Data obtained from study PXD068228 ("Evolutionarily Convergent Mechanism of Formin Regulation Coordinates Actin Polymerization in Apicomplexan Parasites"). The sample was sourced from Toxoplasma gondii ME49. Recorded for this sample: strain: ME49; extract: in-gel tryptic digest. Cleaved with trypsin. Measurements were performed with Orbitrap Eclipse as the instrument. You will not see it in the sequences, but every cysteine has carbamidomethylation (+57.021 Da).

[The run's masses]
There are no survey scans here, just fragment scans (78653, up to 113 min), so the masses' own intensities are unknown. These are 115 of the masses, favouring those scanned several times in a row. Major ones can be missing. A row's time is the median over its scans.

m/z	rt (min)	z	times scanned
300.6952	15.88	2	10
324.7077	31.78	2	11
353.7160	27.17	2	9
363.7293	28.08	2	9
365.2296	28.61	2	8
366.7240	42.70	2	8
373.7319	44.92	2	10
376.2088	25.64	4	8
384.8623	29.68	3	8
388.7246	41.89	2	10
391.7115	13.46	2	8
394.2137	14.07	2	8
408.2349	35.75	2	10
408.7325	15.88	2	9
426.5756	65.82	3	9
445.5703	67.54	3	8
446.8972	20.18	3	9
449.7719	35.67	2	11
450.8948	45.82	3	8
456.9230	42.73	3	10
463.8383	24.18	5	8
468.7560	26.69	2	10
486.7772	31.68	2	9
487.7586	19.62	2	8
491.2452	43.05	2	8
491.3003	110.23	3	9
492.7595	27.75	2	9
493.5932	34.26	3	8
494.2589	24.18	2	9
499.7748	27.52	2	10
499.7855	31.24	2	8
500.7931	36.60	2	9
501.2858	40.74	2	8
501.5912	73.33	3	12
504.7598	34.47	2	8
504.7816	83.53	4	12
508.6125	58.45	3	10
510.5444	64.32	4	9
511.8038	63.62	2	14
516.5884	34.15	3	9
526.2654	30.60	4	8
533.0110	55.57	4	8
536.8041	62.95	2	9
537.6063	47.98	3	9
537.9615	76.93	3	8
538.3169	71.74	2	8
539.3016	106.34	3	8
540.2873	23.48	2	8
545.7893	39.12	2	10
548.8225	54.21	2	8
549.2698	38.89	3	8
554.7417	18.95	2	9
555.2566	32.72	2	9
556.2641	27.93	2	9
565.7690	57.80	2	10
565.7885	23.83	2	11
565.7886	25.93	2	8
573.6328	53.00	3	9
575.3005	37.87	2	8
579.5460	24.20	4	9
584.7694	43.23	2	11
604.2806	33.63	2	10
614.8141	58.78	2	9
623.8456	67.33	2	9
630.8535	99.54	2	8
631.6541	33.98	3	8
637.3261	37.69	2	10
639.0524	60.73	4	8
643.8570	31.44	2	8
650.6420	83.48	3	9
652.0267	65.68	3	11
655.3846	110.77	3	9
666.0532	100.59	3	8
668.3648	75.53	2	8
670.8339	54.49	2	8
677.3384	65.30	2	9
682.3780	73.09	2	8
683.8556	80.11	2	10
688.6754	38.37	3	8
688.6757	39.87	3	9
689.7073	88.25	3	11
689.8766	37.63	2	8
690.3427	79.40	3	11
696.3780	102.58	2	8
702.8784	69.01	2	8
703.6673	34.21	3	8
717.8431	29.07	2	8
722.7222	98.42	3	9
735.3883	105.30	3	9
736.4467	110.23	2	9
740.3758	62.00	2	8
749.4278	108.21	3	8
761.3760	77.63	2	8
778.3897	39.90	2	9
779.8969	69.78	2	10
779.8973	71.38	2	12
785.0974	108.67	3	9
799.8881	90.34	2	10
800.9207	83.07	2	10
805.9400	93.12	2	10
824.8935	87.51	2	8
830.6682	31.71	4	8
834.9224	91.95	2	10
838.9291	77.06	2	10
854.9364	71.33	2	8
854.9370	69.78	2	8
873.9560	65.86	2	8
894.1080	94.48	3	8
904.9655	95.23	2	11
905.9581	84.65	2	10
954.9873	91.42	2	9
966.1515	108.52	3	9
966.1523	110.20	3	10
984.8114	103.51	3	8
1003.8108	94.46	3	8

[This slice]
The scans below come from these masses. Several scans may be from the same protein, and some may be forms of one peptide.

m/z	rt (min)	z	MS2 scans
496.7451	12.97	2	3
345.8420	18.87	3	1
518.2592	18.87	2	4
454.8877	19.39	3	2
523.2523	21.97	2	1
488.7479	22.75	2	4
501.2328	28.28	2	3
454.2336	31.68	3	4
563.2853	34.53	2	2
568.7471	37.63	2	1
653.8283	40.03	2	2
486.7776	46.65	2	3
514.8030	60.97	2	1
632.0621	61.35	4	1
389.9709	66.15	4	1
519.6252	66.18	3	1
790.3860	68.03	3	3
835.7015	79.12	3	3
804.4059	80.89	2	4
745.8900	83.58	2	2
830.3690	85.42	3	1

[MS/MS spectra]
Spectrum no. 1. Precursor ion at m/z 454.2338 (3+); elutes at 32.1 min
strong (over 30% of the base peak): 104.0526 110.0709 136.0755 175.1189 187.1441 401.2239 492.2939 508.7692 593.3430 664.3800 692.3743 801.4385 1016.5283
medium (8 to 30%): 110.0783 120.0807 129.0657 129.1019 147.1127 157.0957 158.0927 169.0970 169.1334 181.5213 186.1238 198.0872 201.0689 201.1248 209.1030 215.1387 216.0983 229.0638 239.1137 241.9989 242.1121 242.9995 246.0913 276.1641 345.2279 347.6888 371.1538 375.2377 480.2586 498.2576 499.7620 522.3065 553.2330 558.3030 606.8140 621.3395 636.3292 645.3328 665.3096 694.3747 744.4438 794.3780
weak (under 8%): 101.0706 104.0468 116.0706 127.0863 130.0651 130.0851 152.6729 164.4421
Likeliest peptide: MNVGGTHAAFVTR
How sure: 0.99
Peak annotations: M immonium 104.0526, H immonium 110.0709, F immonium 120.0807, y1-NH3 158.0927, y1 175.1189, internal GGT-H2O 198.0872, internal VT 201.1248, internal HA 209.1030, internal GGT 216.0983, b2-NH3 229.0638, internal TH 239.1137, b2 246.0913, y2 276.1641, y3 375.2377, y7++ 401.2239, y9++ 480.2586, y10-H2O++ 499.7620, y10++ 508.7692, y4 522.3065, y11++ 558.3030, y5 593.3430, y12-NH3++ 606.8140, y6 664.3800, y7 801.4385, y10 1016.5283

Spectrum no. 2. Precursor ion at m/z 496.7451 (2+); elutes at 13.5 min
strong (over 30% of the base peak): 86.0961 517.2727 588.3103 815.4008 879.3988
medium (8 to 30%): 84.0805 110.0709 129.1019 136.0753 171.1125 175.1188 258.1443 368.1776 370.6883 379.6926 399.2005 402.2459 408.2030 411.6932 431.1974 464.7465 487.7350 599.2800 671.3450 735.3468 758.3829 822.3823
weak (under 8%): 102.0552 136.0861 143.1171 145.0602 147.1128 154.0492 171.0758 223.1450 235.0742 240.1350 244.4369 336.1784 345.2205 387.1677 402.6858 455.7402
Likeliest peptide: IGSM[+15.9949]ADVQR
How sure: 0.99
Peak annotations: L/I immonium 86.0961, a2 143.1171, internal GS 145.0602, b2 171.1125, y1 175.1188, internal SM[+15.9949] 235.0742, b3-H2O 240.1350, b3 258.1443, y6-CH4SO++ 336.1784, y6++ 368.1776, y7-CH4SO++ 379.6926, b4-H2O 387.1677, y3 402.2459, y7-H2O++ 402.6858, y7++ 411.6932, y8-H2O++ 431.1974, parent-CH4SO++ 464.7465, parent-H2O++ 487.7350, y4 517.2727, y5 588.3103, y6-CH4SO 671.3450, y6 735.3468, y7-CH4SO 758.3829, y8-CH4SO 815.4008, y7 822.3823, y8 879.3988

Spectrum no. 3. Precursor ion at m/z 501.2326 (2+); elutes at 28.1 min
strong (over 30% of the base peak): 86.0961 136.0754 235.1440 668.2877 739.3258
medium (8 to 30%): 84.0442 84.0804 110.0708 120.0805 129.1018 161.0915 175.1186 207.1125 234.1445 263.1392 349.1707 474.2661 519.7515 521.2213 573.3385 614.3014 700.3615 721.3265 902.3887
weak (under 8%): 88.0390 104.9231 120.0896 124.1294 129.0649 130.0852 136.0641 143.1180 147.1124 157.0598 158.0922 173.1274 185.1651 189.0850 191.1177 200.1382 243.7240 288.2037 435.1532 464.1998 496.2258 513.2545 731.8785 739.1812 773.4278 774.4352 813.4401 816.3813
Likeliest peptide: VYAFGDDSK
How sure: 0.99
Peak annotations: K-NH3 immonium 84.0804, D immonium 88.0390, F immonium 120.0805, y1-H2O 129.1018, y1-NH3 130.0852, Y immonium 136.0754, y1 147.1124, y2 234.1445, a2 235.1440, b2 263.1392, y3 349.1707, internal FGDD 435.1532, y4 464.1998, y5 521.2213, y6 668.2877, y7 739.3258, y8 902.3887

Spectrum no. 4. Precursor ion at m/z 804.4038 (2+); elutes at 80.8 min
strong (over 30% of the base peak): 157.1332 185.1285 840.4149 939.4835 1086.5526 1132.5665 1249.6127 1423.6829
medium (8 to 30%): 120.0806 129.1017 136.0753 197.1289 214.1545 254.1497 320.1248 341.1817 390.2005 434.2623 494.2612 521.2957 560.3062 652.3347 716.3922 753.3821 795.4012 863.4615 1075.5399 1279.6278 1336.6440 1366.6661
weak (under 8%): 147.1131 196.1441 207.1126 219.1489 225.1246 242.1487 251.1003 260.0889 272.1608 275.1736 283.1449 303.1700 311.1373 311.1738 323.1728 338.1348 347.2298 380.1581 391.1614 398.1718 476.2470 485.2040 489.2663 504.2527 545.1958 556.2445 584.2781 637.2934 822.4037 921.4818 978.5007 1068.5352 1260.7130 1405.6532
Likeliest peptide: QISFGPDFGVAVNEK
How sure: 0.99
Peak annotations: F immonium 120.0806, y1-H2O 129.1017, y1 147.1131, a2 214.1545, b2-NH3 225.1246, b2 242.1487, b3-H2O 311.1738, internal DFG 320.1248, y3 390.2005, b4 476.2470, y4 489.2663, y5 560.3062, y7 716.3922, parent-H2O++ 795.4012, y8 863.4615, y9 978.5007, y10 1075.5399, y11 1132.5665, y12 1279.6278, y13 1366.6661

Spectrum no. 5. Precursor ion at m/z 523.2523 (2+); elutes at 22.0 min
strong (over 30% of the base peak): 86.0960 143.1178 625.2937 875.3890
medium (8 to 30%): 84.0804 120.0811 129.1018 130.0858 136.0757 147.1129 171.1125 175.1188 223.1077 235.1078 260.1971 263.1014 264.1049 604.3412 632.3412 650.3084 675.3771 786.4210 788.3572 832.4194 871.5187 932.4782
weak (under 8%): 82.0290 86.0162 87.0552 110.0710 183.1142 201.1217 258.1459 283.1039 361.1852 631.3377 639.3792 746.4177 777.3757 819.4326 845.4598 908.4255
Likeliest peptide: AVSYTYADR
How sure: 0.99
Peak annotations: Y immonium 136.0757, a2 143.1178, b2 171.1125, y1 175.1188, internal YA 235.1078, b3 258.1459, y3 361.1852, y5 625.2937, y6 788.3572, y7 875.3890

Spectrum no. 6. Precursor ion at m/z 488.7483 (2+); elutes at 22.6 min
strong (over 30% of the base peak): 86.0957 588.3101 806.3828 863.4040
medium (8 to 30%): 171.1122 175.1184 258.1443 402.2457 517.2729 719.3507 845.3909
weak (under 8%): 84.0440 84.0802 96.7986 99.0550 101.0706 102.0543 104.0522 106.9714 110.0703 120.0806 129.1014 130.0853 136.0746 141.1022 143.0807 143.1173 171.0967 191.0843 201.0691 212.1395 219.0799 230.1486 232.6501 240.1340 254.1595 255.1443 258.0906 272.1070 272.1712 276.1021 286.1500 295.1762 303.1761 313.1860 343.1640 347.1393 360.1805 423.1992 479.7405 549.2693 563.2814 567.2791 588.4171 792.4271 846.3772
Relative to scan 2, this peptide measures about 15.99 Da lighter. The peaks in common include that scan's b2, b3, y1, y3, y4 and y5. Moved by the same mass, divided by the ion's charge: that scan's y6 to 719.3507, y6++ to 360.1805, y7 to 806.3828, y8 to 863.4040.
Likeliest peptide: IGSMADVQR
How sure: 0.99
Peak annotations: Q-NH3 immonium 84.0440, L/I immonium 86.0957, Q immonium 101.0706, M immonium 104.0522, a2 143.1173, b2 171.1122, y1 175.1184, internal SM-CO 191.0843, internal SM-H2O 201.0691, internal SM 219.0799, a3 230.1486, b3-H2O 240.1340, internal GSM-H2O 258.0906, b3 258.1443, internal GSM 276.1021, y2-NH3 286.1500, y2 303.1761, internal DVQ 343.1640, internal GSMA 347.1393, y6++ 360.1805, y3 402.2457, y8-H2O++ 423.1992, parent-H2O++ 479.7405, y4 517.2729, y5 588.3101, y6 719.3507, y7 806.3828, y8-H2O 845.3909, y8-NH3 846.3772, y8 863.4040

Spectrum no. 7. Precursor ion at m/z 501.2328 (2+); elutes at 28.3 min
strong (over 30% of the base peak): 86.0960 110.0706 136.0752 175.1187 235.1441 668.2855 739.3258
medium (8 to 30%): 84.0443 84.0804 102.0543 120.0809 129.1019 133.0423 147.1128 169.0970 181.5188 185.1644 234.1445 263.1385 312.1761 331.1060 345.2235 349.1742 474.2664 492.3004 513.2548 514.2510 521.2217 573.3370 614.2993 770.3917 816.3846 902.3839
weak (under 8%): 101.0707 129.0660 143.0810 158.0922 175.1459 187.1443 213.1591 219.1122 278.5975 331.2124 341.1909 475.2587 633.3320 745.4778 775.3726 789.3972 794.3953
Same precursor as scan 3 and at about the same time. The peaks in common include scan 3's b2, y1, y2, y3, y5, y6, y7 and y8.
Likeliest peptide: VYAFGDDSK
How sure: 0.99
Peak annotations: K-NH3 immonium 84.0804, F immonium 120.0809, y1-H2O 129.1019, Y immonium 136.0752, y1 147.1128, internal AF 219.1122, y2 234.1445, a2 235.1441, b2 263.1385, y3 349.1742, y5 521.2217, y6 668.2855, y7 739.3258, y8 902.3839

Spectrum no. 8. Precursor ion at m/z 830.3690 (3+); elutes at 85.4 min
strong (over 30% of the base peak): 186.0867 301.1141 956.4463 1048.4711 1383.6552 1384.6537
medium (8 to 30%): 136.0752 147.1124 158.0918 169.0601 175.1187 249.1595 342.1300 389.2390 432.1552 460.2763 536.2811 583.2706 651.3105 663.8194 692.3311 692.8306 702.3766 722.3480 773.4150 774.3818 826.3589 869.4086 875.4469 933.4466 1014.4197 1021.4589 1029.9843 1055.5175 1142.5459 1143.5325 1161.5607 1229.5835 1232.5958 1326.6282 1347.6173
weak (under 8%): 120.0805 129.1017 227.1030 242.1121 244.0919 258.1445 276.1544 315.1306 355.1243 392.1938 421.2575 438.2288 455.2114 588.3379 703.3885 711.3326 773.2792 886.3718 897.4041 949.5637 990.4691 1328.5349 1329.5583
Likeliest peptide: NADMPEDLQQDAIDCANQALEK
How sure: 0.99
Peak annotations: y1-H2O 129.1017, y1 147.1124, a2 158.0918, b2-NH3 169.0601, b2 186.0867, y2-H2O 258.1445, y2 276.1544, b3 301.1141, internal QDA 315.1306, internal PED 342.1300, y3 389.2390, b4 432.1552, internal PEDL 455.2114, y4 460.2763, internal PEDLQ 583.2706, y5 588.3379, y6 702.3766, internal PEDLQQ 711.3326, b7 773.2792, y7 773.4150, b8 886.3718, y8 933.4466, b9 1014.4197, y9 1048.4711, y10-H2O 1143.5325, y10 1161.5607, y11 1232.5958, b12 1328.5349, y12 1347.6173

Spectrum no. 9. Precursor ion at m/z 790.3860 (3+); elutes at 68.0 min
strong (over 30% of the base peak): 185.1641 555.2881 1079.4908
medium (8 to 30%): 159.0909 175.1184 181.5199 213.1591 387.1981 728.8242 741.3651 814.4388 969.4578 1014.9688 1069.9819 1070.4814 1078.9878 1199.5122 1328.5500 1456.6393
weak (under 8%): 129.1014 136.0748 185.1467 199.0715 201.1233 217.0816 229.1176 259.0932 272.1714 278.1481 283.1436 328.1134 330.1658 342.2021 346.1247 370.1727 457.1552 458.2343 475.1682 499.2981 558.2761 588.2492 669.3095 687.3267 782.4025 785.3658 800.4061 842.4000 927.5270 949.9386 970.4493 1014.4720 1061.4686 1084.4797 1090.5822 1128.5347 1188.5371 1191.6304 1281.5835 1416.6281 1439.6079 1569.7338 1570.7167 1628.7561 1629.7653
Likeliest peptide: IVEESEIIKEDDNNWPAPDR
How sure: 0.90
Peak annotations: W immonium 159.0909, y1 175.1184, a2 185.1641, internal ES-H2O 199.0715, internal VE-CO 201.1233, b2 213.1591, internal ES 217.0816, internal VE 229.1176, internal EE 259.0932, y5++ 278.1481, internal EES-H2O 328.1134, internal SEI 330.1658, b3 342.2021, internal EES 346.1247, y3-NH3 370.1727, y3 387.1981, y4 458.2343, internal EESE 475.1682, y5 555.2881, b5 558.2761, b6-H2O 669.3095, b6 687.3267, y12++ 728.8242, y6 741.3651, b7-H2O 782.4025, y13++ 785.3658, b7 800.4061, y16++ 949.9386, y8 969.4578, y17++ 1014.4720, y18-H2O++ 1069.9819, y18-NH3++ 1070.4814, y18++ 1078.9878, y18++ M+1 1079.4908, y9 1084.4797, y19++ 1128.5347, y10 1199.5122, y11 1328.5500, y12-NH3 1439.6079, y12 1456.6393, y13 1569.7338, b14 1628.7561, b14 M+1 1629.7653

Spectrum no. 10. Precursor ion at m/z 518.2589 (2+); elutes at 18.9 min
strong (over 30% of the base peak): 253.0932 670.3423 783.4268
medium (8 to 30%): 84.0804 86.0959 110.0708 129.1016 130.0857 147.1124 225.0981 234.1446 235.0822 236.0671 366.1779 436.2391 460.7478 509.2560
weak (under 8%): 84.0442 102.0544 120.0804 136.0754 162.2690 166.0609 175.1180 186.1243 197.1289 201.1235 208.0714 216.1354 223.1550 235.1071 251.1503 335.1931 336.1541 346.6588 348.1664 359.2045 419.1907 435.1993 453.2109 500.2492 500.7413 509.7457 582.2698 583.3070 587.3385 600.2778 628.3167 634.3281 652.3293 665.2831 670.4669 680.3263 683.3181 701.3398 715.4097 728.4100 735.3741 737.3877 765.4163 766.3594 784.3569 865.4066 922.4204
Likeliest peptide: DHISFTTSK
How sure: 0.99
Peak annotations: K-NH3 immonium 84.0804, L/I immonium 86.0959, H immonium 110.0708, F immonium 120.0804, y1-H2O 129.1016, y1-NH3 130.0857, y1 147.1124, internal IS 201.1235, y2-H2O 216.1354, internal HI-CO 223.1550, a2 225.0981, y2 234.1446, b2-H2O 235.0822, internal SF 235.1071, internal HI 251.1503, b2 253.0932, y3 335.1931, internal SFT 336.1541, b3-H2O 348.1664, b3 366.1779, b4-H2O 435.1993, y4 436.2391, b4 453.2109, y8++ 460.7478, parent-H2O++ 509.2560, parent-NH3++ 509.7457, b5-H2O 582.2698, y5 583.3070, b5 600.2778, y6-H2O 652.3293, y6 670.3423, b6-H2O 683.3181, y7-H2O 765.4163, y7 783.4268, b7-H2O 784.3569

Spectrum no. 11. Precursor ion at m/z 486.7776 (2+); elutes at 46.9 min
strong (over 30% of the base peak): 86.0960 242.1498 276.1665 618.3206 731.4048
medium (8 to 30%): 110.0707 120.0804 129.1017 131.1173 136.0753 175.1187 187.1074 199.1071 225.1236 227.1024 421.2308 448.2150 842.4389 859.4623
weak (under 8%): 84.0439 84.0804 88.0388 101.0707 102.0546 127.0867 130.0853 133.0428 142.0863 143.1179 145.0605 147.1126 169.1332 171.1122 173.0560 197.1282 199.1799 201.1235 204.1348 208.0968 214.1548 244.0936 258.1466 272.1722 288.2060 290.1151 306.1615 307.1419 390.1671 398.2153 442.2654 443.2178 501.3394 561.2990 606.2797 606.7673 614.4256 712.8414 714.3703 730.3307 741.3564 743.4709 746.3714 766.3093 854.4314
Likeliest peptide: IQLGLGDTR
How sure: 0.99
Peak annotations: Q-NH3 immonium 84.0439, L/I immonium 86.0960, D immonium 88.0388, Q immonium 101.0707, internal LG-CO 143.1179, internal GD-CO 145.0605, internal LG 171.1122, internal GD 173.0560, y1 175.1187, a2 214.1548, b2-NH3 225.1236, b2 242.1498, y2 276.1665, y8-H2O++ 421.2308, y4 448.2150, y5 561.2990, y6 618.3206, y7 731.4048, y8-NH3 842.4389, y8 859.4623

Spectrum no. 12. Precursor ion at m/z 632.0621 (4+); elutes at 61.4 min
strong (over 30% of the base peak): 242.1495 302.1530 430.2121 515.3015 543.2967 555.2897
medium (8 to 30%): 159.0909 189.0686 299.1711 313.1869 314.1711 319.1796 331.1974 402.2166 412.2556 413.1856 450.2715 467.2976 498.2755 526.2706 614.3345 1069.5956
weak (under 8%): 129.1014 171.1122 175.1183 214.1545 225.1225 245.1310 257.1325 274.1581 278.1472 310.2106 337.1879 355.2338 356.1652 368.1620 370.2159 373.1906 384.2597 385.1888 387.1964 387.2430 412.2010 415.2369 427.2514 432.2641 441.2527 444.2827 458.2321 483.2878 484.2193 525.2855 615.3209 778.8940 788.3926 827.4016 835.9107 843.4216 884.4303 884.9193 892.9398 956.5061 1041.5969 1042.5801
Against scan 9, the neutral mass is about 156.08 Da heavier. The peaks in common include scan 9's y1, y3, y4, y5 and y5++. Moved by the same mass: scan 9's b6 to 843.4216 (b7 here), b7 to 956.5061 (b8 here).
Likeliest peptide: RIVEESEIIKEDDNNWPAPDR
How sure: 0.99
Peak annotations: W immonium 159.0909, y1 175.1183, y5++ 278.1472, b5++ 314.1711, y3 387.1964, y4 458.2321, y5 555.2897, b13++ 778.8940, b14-NH3++ 827.4016, b14++ 835.9107, b7 843.4216, b15-NH3++ 884.4303, b15++ 892.9398, b8 956.5061, a9 1041.5969, b9 1069.5956

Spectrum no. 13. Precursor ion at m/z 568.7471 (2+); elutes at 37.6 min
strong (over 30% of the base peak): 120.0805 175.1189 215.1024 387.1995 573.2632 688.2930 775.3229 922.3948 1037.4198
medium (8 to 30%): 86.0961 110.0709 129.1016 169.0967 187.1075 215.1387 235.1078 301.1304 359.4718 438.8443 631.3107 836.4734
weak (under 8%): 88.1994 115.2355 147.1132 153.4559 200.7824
Likeliest peptide: VDFSDADPDR
How sure: 0.99
Peak annotations: F immonium 120.0805, y1 175.1189, a2 187.1075, b2 215.1024, internal FS 235.1078, y3 387.1995, y5 573.2632, y6 688.2930, y7 775.3229, y8 922.3948, y9 1037.4198

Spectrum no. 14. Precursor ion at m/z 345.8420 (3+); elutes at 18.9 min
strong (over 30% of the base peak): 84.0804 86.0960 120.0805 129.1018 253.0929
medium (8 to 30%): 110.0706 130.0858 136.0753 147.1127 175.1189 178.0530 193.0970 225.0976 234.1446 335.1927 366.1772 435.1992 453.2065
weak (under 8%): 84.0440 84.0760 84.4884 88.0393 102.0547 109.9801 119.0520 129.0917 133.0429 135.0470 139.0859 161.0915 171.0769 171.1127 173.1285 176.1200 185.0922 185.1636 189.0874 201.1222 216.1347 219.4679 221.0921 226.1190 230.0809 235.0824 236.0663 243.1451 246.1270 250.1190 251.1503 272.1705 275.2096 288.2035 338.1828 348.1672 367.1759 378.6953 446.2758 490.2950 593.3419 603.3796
The same neutral mass as scan 10, at another charge and at about the same time. Recurring here: that scan's b2, b3, b4, y1, y2 and y3.
Likeliest peptide: DHISFTTSK
How sure: 0.99
Peak annotations: K-NH3 immonium 84.0804, L/I immonium 86.0960, a1 88.0393, H immonium 110.0706, F immonium 120.0805, y1-H2O 129.1018, y1-NH3 130.0858, y1 147.1127, internal TS-CO 161.0915, internal TS-H2O 171.0769, internal IS-CO 173.1285, internal TS 189.0874, internal IS 201.1222, y2-H2O 216.1347, a2 225.0976, y2 234.1446, b2-H2O 235.0824, internal HI 251.1503, b2 253.0929, y3 335.1927, a3 338.1828, b3-H2O 348.1672, b3 366.1772, b4-H2O 435.1992, b4 453.2065

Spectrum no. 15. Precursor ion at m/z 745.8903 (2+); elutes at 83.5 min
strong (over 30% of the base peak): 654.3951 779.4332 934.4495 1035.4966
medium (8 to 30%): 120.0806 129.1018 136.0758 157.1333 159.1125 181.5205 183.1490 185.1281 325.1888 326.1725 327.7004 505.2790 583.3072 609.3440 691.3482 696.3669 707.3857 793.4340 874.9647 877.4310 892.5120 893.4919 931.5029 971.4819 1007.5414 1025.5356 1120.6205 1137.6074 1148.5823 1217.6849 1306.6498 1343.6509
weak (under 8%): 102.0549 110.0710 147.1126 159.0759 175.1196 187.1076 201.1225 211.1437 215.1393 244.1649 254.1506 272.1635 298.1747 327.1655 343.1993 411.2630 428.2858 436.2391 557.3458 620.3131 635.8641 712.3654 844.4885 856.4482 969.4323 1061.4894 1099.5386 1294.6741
Likeliest peptide: ALGTLTGWADCVVK
How sure: 0.99
Peak annotations: y1-H2O 129.1018, y1 147.1126, a2 157.1333, b2 185.1281, internal LGT-H2O 254.1506, internal LGT 272.1635, b4-H2O 325.1888, b4 343.1993, y4 505.2790, y5 620.3131, y6 691.3482, y7 877.4310, y8 934.4495, y9 1035.4966, y10 1148.5823, y12 1306.6498

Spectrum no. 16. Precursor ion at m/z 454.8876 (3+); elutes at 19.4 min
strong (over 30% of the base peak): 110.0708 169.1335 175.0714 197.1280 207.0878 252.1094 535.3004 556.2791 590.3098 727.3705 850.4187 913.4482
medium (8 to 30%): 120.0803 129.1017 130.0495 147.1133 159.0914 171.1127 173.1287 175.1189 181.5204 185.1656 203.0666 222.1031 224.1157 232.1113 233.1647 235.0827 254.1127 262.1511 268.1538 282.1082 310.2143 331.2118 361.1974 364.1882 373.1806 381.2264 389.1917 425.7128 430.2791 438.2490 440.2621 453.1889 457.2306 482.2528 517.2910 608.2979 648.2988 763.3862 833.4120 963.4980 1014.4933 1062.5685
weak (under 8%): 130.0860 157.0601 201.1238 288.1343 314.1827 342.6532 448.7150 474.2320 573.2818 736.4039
Likeliest peptide: HNPTWHCVVGR
How sure: 0.99
Peak annotations: H immonium 110.0708, W immonium 159.0914, y1 175.1189, a2 224.1157, b2-NH3 235.0827, b2 252.1094, y3-NH3 314.1827, y3 331.2118, y6++ 364.1882, y4 430.2791, y7-NH3++ 448.7150, y7++ 457.2306, y9++ 556.2791, y5-NH3 573.2818, y5 590.3098, y6 727.3705, y7 913.4482, y8 1014.4933

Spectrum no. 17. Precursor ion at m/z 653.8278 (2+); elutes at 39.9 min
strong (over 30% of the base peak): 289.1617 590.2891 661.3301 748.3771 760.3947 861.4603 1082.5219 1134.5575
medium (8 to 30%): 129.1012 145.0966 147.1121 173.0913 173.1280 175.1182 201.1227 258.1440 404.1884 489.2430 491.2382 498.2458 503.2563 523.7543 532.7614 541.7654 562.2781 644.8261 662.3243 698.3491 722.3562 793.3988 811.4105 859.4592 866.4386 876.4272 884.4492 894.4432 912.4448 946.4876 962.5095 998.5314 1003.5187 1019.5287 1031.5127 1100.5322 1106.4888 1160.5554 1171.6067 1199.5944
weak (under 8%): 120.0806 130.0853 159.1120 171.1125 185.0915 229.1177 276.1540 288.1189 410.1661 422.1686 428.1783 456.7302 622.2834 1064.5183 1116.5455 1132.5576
Likeliest peptide: TADGTLSVACGVR
How sure: 0.99
Peak annotations: a2 145.0966, b2 173.0913, y1 175.1182, internal SVA 258.1440, b3 288.1189, b5-H2O 428.1783, y4 491.2382, y5 562.2781, y7 748.3771, y8 861.4603, y9 962.5095, y10 1019.5287, y11-H2O 1116.5455, y11 1134.5575

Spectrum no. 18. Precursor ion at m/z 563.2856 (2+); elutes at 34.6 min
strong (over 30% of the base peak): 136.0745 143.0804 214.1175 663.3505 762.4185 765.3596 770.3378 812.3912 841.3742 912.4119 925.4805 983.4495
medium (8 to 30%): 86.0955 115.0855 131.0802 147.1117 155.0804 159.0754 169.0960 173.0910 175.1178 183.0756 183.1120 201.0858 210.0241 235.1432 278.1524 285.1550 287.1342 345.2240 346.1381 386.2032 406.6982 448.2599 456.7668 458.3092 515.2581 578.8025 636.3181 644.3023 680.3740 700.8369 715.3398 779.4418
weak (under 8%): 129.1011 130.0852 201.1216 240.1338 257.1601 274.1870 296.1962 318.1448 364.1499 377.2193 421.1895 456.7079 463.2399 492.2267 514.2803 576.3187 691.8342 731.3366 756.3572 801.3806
Likeliest peptide: EAYVSQAVMK
How sure: 0.99
Peak annotations: y1-H2O 129.1011, y1-NH3 130.0852, Y immonium 136.0745, y1 147.1117, a2 173.0910, b2-H2O 183.0756, b2 201.0858, y2 278.1524, internal SQA 287.1342, b3-H2O 346.1381, b3 364.1499, y3 377.2193, internal VSQA 386.2032, y4 448.2599, y8++ 463.2399, y5 576.3187, y6 663.3505, b7-H2O 731.3366, y7 762.4185, y8 925.4805

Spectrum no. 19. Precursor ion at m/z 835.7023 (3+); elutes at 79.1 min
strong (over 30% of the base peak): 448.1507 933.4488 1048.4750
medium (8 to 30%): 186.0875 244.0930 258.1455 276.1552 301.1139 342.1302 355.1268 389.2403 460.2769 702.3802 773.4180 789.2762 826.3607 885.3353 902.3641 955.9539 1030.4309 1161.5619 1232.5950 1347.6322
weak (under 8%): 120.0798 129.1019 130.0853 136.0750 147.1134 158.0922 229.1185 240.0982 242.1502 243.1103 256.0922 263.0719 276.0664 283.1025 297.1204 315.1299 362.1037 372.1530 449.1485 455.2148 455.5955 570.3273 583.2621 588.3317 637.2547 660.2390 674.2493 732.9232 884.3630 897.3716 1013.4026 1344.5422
Relative to scan 8, the neutral mass is about 16.00 Da heavier. Shared peaks include that scan's y5, y6, y7, y8, y9, y10, y11 and y12. Moved by the same mass: that scan's b4 to 448.1507, b7 to 789.2762, b8 to 902.3641, b9 to 1030.4309, b12 to 1344.5422.
Likeliest peptide: NADM[+15.9949]PEDLQQDAIDCANQALEK
How sure: 0.99
Peak annotations: y1-H2O 129.1019, y1-NH3 130.0853, y1 147.1134, a2 158.0922, b2 186.0875, internal DL 229.1185, internal LQ 242.1502, internal NQ 243.1103, internal QD 244.0930, y2-H2O 258.1455, internal DM[+15.9949] 263.0719, internal DC 276.0664, y2 276.1552, b3-H2O 283.1025, b3 301.1139, internal QDA 315.1299, internal PED 342.1302, internal QQD 372.1530, y3 389.2403, b4 448.1507, internal PEDL 455.2148, y4 460.2769, y5-H2O 570.3273, y5 588.3317, b6 674.2493, y6 702.3802, y7 773.4180, b7 789.2762, b8-NH3 885.3353, b8 902.3641, y8 933.4488, b9-NH3 1013.4026, b9 1030.4309, y9 1048.4750, y10 1161.5619, y11 1232.5950, b12 1344.5422, y12 1347.6322

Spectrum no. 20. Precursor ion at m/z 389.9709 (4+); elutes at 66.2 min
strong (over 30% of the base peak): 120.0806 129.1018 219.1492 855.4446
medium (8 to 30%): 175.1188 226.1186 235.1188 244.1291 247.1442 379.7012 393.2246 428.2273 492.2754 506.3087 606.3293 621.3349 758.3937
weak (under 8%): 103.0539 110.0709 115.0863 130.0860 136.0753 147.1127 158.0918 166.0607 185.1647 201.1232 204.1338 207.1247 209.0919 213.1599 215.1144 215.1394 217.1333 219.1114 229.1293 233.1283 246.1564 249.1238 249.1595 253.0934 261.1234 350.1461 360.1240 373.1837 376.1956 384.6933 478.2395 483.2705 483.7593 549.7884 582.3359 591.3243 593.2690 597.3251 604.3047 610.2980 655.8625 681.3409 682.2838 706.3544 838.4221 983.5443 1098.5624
Likeliest peptide: VFVLDKPHDLFAR
How sure: 0.99
Peak annotations: H immonium 110.0709, F immonium 120.0806, y1-NH3 158.0918, y1 175.1188, internal VL-CO 185.1647, internal PH-CO 207.1247, internal VL 213.1599, internal FA 219.1114, a2 219.1492, internal PH 235.1188, internal DK 244.1291, y2 246.1564, b2 247.1442, internal HD 253.0934, internal PHD 350.1461, y3-NH3 376.1956, y6++ 379.7012, y3 393.2246, y7++ 428.2273, internal DKPH 478.2395, y8-H2O++ 483.2705, y8-NH3++ 483.7593, y8++ 492.2754, y4 506.3087, y9++ 549.7884, y10-H2O++ 597.3251, y5-NH3 604.3047, y10++ 606.3293, internal PHDLF 610.2980, y5 621.3349, y11++ 655.8625, y6 758.3937, y7-NH3 838.4221, y7 855.4446, y8 983.5443, y9 1098.5624

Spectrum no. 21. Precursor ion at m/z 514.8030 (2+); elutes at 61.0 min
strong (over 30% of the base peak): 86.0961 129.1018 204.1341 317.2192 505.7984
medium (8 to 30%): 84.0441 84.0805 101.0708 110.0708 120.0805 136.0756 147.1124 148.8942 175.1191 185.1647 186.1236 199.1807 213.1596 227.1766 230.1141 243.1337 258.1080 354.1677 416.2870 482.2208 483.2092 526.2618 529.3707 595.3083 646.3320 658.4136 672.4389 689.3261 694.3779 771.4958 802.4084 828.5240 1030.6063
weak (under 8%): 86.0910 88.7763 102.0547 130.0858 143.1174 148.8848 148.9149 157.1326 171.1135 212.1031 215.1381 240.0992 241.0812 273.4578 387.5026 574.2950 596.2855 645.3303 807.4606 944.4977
Likeliest peptide: QELEIVLGK
How sure: 0.99
Peak annotations: E-H2O immonium 84.0441, K-NH3 immonium 84.0805, L/I immonium 86.0961, a1 101.0708, E immonium 102.0547, y1-H2O 129.1018, y1-NH3 130.0858, internal LG-CO 143.1174, y1 147.1124, internal LG 171.1135, internal IV-CO 185.1647, y2-H2O 186.1236, y2 204.1341, internal IV 213.1596, internal EL-CO 215.1381, a2 230.1141, b2-H2O 240.0992, b2-NH3 241.0812, internal EL 243.1337, b2 258.1080, y3 317.2192, b3-NH3 354.1677, y4 416.2870, b4-H2O 482.2208, b4-NH3 483.2092, parent-H2O++ 505.7984, y5 529.3707, b5-H2O 595.3083, y6 658.4136, b6-H2O 694.3779, y7 771.4958, b7-H2O 807.4606

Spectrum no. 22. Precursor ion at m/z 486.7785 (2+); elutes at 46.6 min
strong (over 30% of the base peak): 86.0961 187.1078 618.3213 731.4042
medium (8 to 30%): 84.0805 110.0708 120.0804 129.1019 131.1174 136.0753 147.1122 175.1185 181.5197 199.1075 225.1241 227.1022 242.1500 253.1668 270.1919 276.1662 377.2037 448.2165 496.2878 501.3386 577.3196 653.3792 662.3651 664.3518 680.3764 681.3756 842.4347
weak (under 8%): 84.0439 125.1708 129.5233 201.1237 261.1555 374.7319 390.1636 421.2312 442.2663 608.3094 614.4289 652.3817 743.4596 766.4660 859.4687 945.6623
Same precursor as scan 11 and at about the same time. The peaks in common include scan 11's b2, y1, y2, y4, y6, y7 and y8.
Likeliest peptide: IQLGLGDTR
How sure: 0.99
Peak annotations: Q-NH3 immonium 84.0439, L/I immonium 86.0961, y1 175.1185, b2-NH3 225.1241, b2 242.1500, y2 276.1662, y8-H2O++ 421.2312, y4 448.2165, y6 618.3213, y7 731.4042, y8-NH3 842.4347, y8 859.4687
Probable co-eluting peptide: LRPEPSLSSLTEK, charge 3, m/z 486.27; its peaks: y1 147.1122, b2 270.1919, y3 377.2037, b4 496.2878, y5 577.3196, y6 664.3518, b6 680.3764

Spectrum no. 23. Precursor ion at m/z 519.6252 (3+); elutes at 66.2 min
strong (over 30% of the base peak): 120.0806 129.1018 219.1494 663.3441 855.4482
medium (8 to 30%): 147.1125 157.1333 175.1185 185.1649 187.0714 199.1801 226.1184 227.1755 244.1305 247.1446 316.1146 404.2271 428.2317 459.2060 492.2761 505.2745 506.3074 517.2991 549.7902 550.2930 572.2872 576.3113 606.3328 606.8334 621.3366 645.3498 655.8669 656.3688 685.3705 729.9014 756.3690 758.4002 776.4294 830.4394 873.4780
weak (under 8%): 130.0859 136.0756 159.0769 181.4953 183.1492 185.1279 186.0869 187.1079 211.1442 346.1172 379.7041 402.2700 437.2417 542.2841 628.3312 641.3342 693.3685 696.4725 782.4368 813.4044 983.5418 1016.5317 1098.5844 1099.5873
Same neutral mass as scan 20, at another charge and at about the same time. Shared peaks include scan 20's y7, y7++, y8, y8++, y9, y9++, y10++ and y11++.
Likeliest peptide: VFVLDKPHDLFAR
How sure: 0.99
Peak annotations: F immonium 120.0806, y1 175.1185, a2 219.1494, b2 247.1446, y6++ 379.7041, y7++ 428.2317, y8++ 492.2761, y4 506.3074, y9++ 549.7902, y9++ M+1 550.2930, y10++ 606.3328, y10++ M+1 606.8334, y5 621.3366, y11++ 655.8669, b11++ 656.3688, y6 758.4002, b7-NH3 782.4368, y7 855.4482, y8 983.5418, y9 1098.5844, y9 M+1 1099.5873
Probable co-eluting peptide: ADELLSVGQQDAALK, charge 3, m/z 519.94; its peaks: y1 147.1125, b2 187.0714, b3 316.1146, y4 402.2700, y5 517.2991, b5 542.2841, y8 830.4394

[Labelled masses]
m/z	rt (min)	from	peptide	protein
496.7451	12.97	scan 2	IGSM[+15.9949]ADVQR	Mago nashi family protein 2, putative (S8EYX3)
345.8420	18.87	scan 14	DHISFTTSK	Mago nashi family protein 2, putative (S8EYX3)
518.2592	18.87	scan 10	DHISFTTSK	Mago nashi family protein 2, putative (S8EYX3)
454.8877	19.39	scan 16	HNPTWHCVVGR	Dynein light chain (A0A125YL67)
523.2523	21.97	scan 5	AVSYTYADR	Regulator of chromosome condensation (RCC1) repeat-containing protein (S8ES19)
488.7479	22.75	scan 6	IGSMADVQR	Mago nashi family protein 2, putative (S8EYX3)
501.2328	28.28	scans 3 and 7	VYAFGDDSK	Regulator of chromosome condensation (RCC1) repeat-containing protein (S8ES19)
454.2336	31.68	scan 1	MNVGGTHAAFVTR	Regulator of chromosome condensation (RCC1) repeat-containing protein (S8ES19)
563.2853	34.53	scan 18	EAYVSQAVMK	Mago nashi family protein 2, putative (S8EYX3)
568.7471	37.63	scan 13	VDFSDADPDR	Regulator of chromosome condensation (RCC1) repeat-containing protein (S8ES19)
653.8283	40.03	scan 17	TADGTLSVACGVR	Regulator of chromosome condensation (RCC1) repeat-containing protein (S8ES19)
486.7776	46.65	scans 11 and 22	IQLGLGDTR	Regulator of chromosome condensation (RCC1) repeat-containing protein (S8ES19)
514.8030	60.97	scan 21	QELEIVLGK	Mago nashi family protein 2, putative (S8EYX3)
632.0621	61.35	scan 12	RIVEESEIIKEDDNNWPAPDR	Mago nashi family protein 2, putative (S8EYX3)
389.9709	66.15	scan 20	VFVLDKPHDLFAR	Regulator of chromosome condensation (RCC1) repeat-containing protein (S8ES19)
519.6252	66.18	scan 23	VFVLDKPHDLFAR	Regulator of chromosome condensation (RCC1) repeat-containing protein (S8ES19)
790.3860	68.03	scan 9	IVEESEIIKEDDNNWPAPDR	Mago nashi family protein 2, putative (S8EYX3)
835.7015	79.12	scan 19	NADM[+15.9949]PEDLQQDAIDCANQALEK	Dynein light chain (A0A125YL67)
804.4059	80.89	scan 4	QISFGPDFGVAVNEK	Regulator of chromosome condensation (RCC1) repeat-containing protein (S8ES19)
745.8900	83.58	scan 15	ALGTLTGWADCVVK	Regulator of chromosome condensation (RCC1) repeat-containing protein (S8ES19)
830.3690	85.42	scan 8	NADMPEDLQQDAIDCANQALEK	Dynein light chain (A0A125YL67)

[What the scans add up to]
- Scans 1, 3, 4, 5, 7, 11, 13, 15, 17, 20, 22 and 23: 9 peptides of Regulator of chromosome condensation (RCC1) repeat-containing protein (TGME49_310290, S8ES19). These scans cover residues 226-240, 303-315, 351-363, 396-422, 456-465, 496-513 and 538-546 of its 762 residues.
- Scans 2, 6, 9, 10, 12, 14, 18 and 21: 6 peptides of Mago nashi family protein 2, putative (TGME49_267420, S8EYX3). These scans cover residues 105-114, 118-138 and 142-168 of its 202 residues.
- Scans 8, 16 and 19: 2 peptides of Dynein light chain (TGME49_223000, A0A125YL67). These scans cover residues 59-80 and 99-109 of its 138 residues.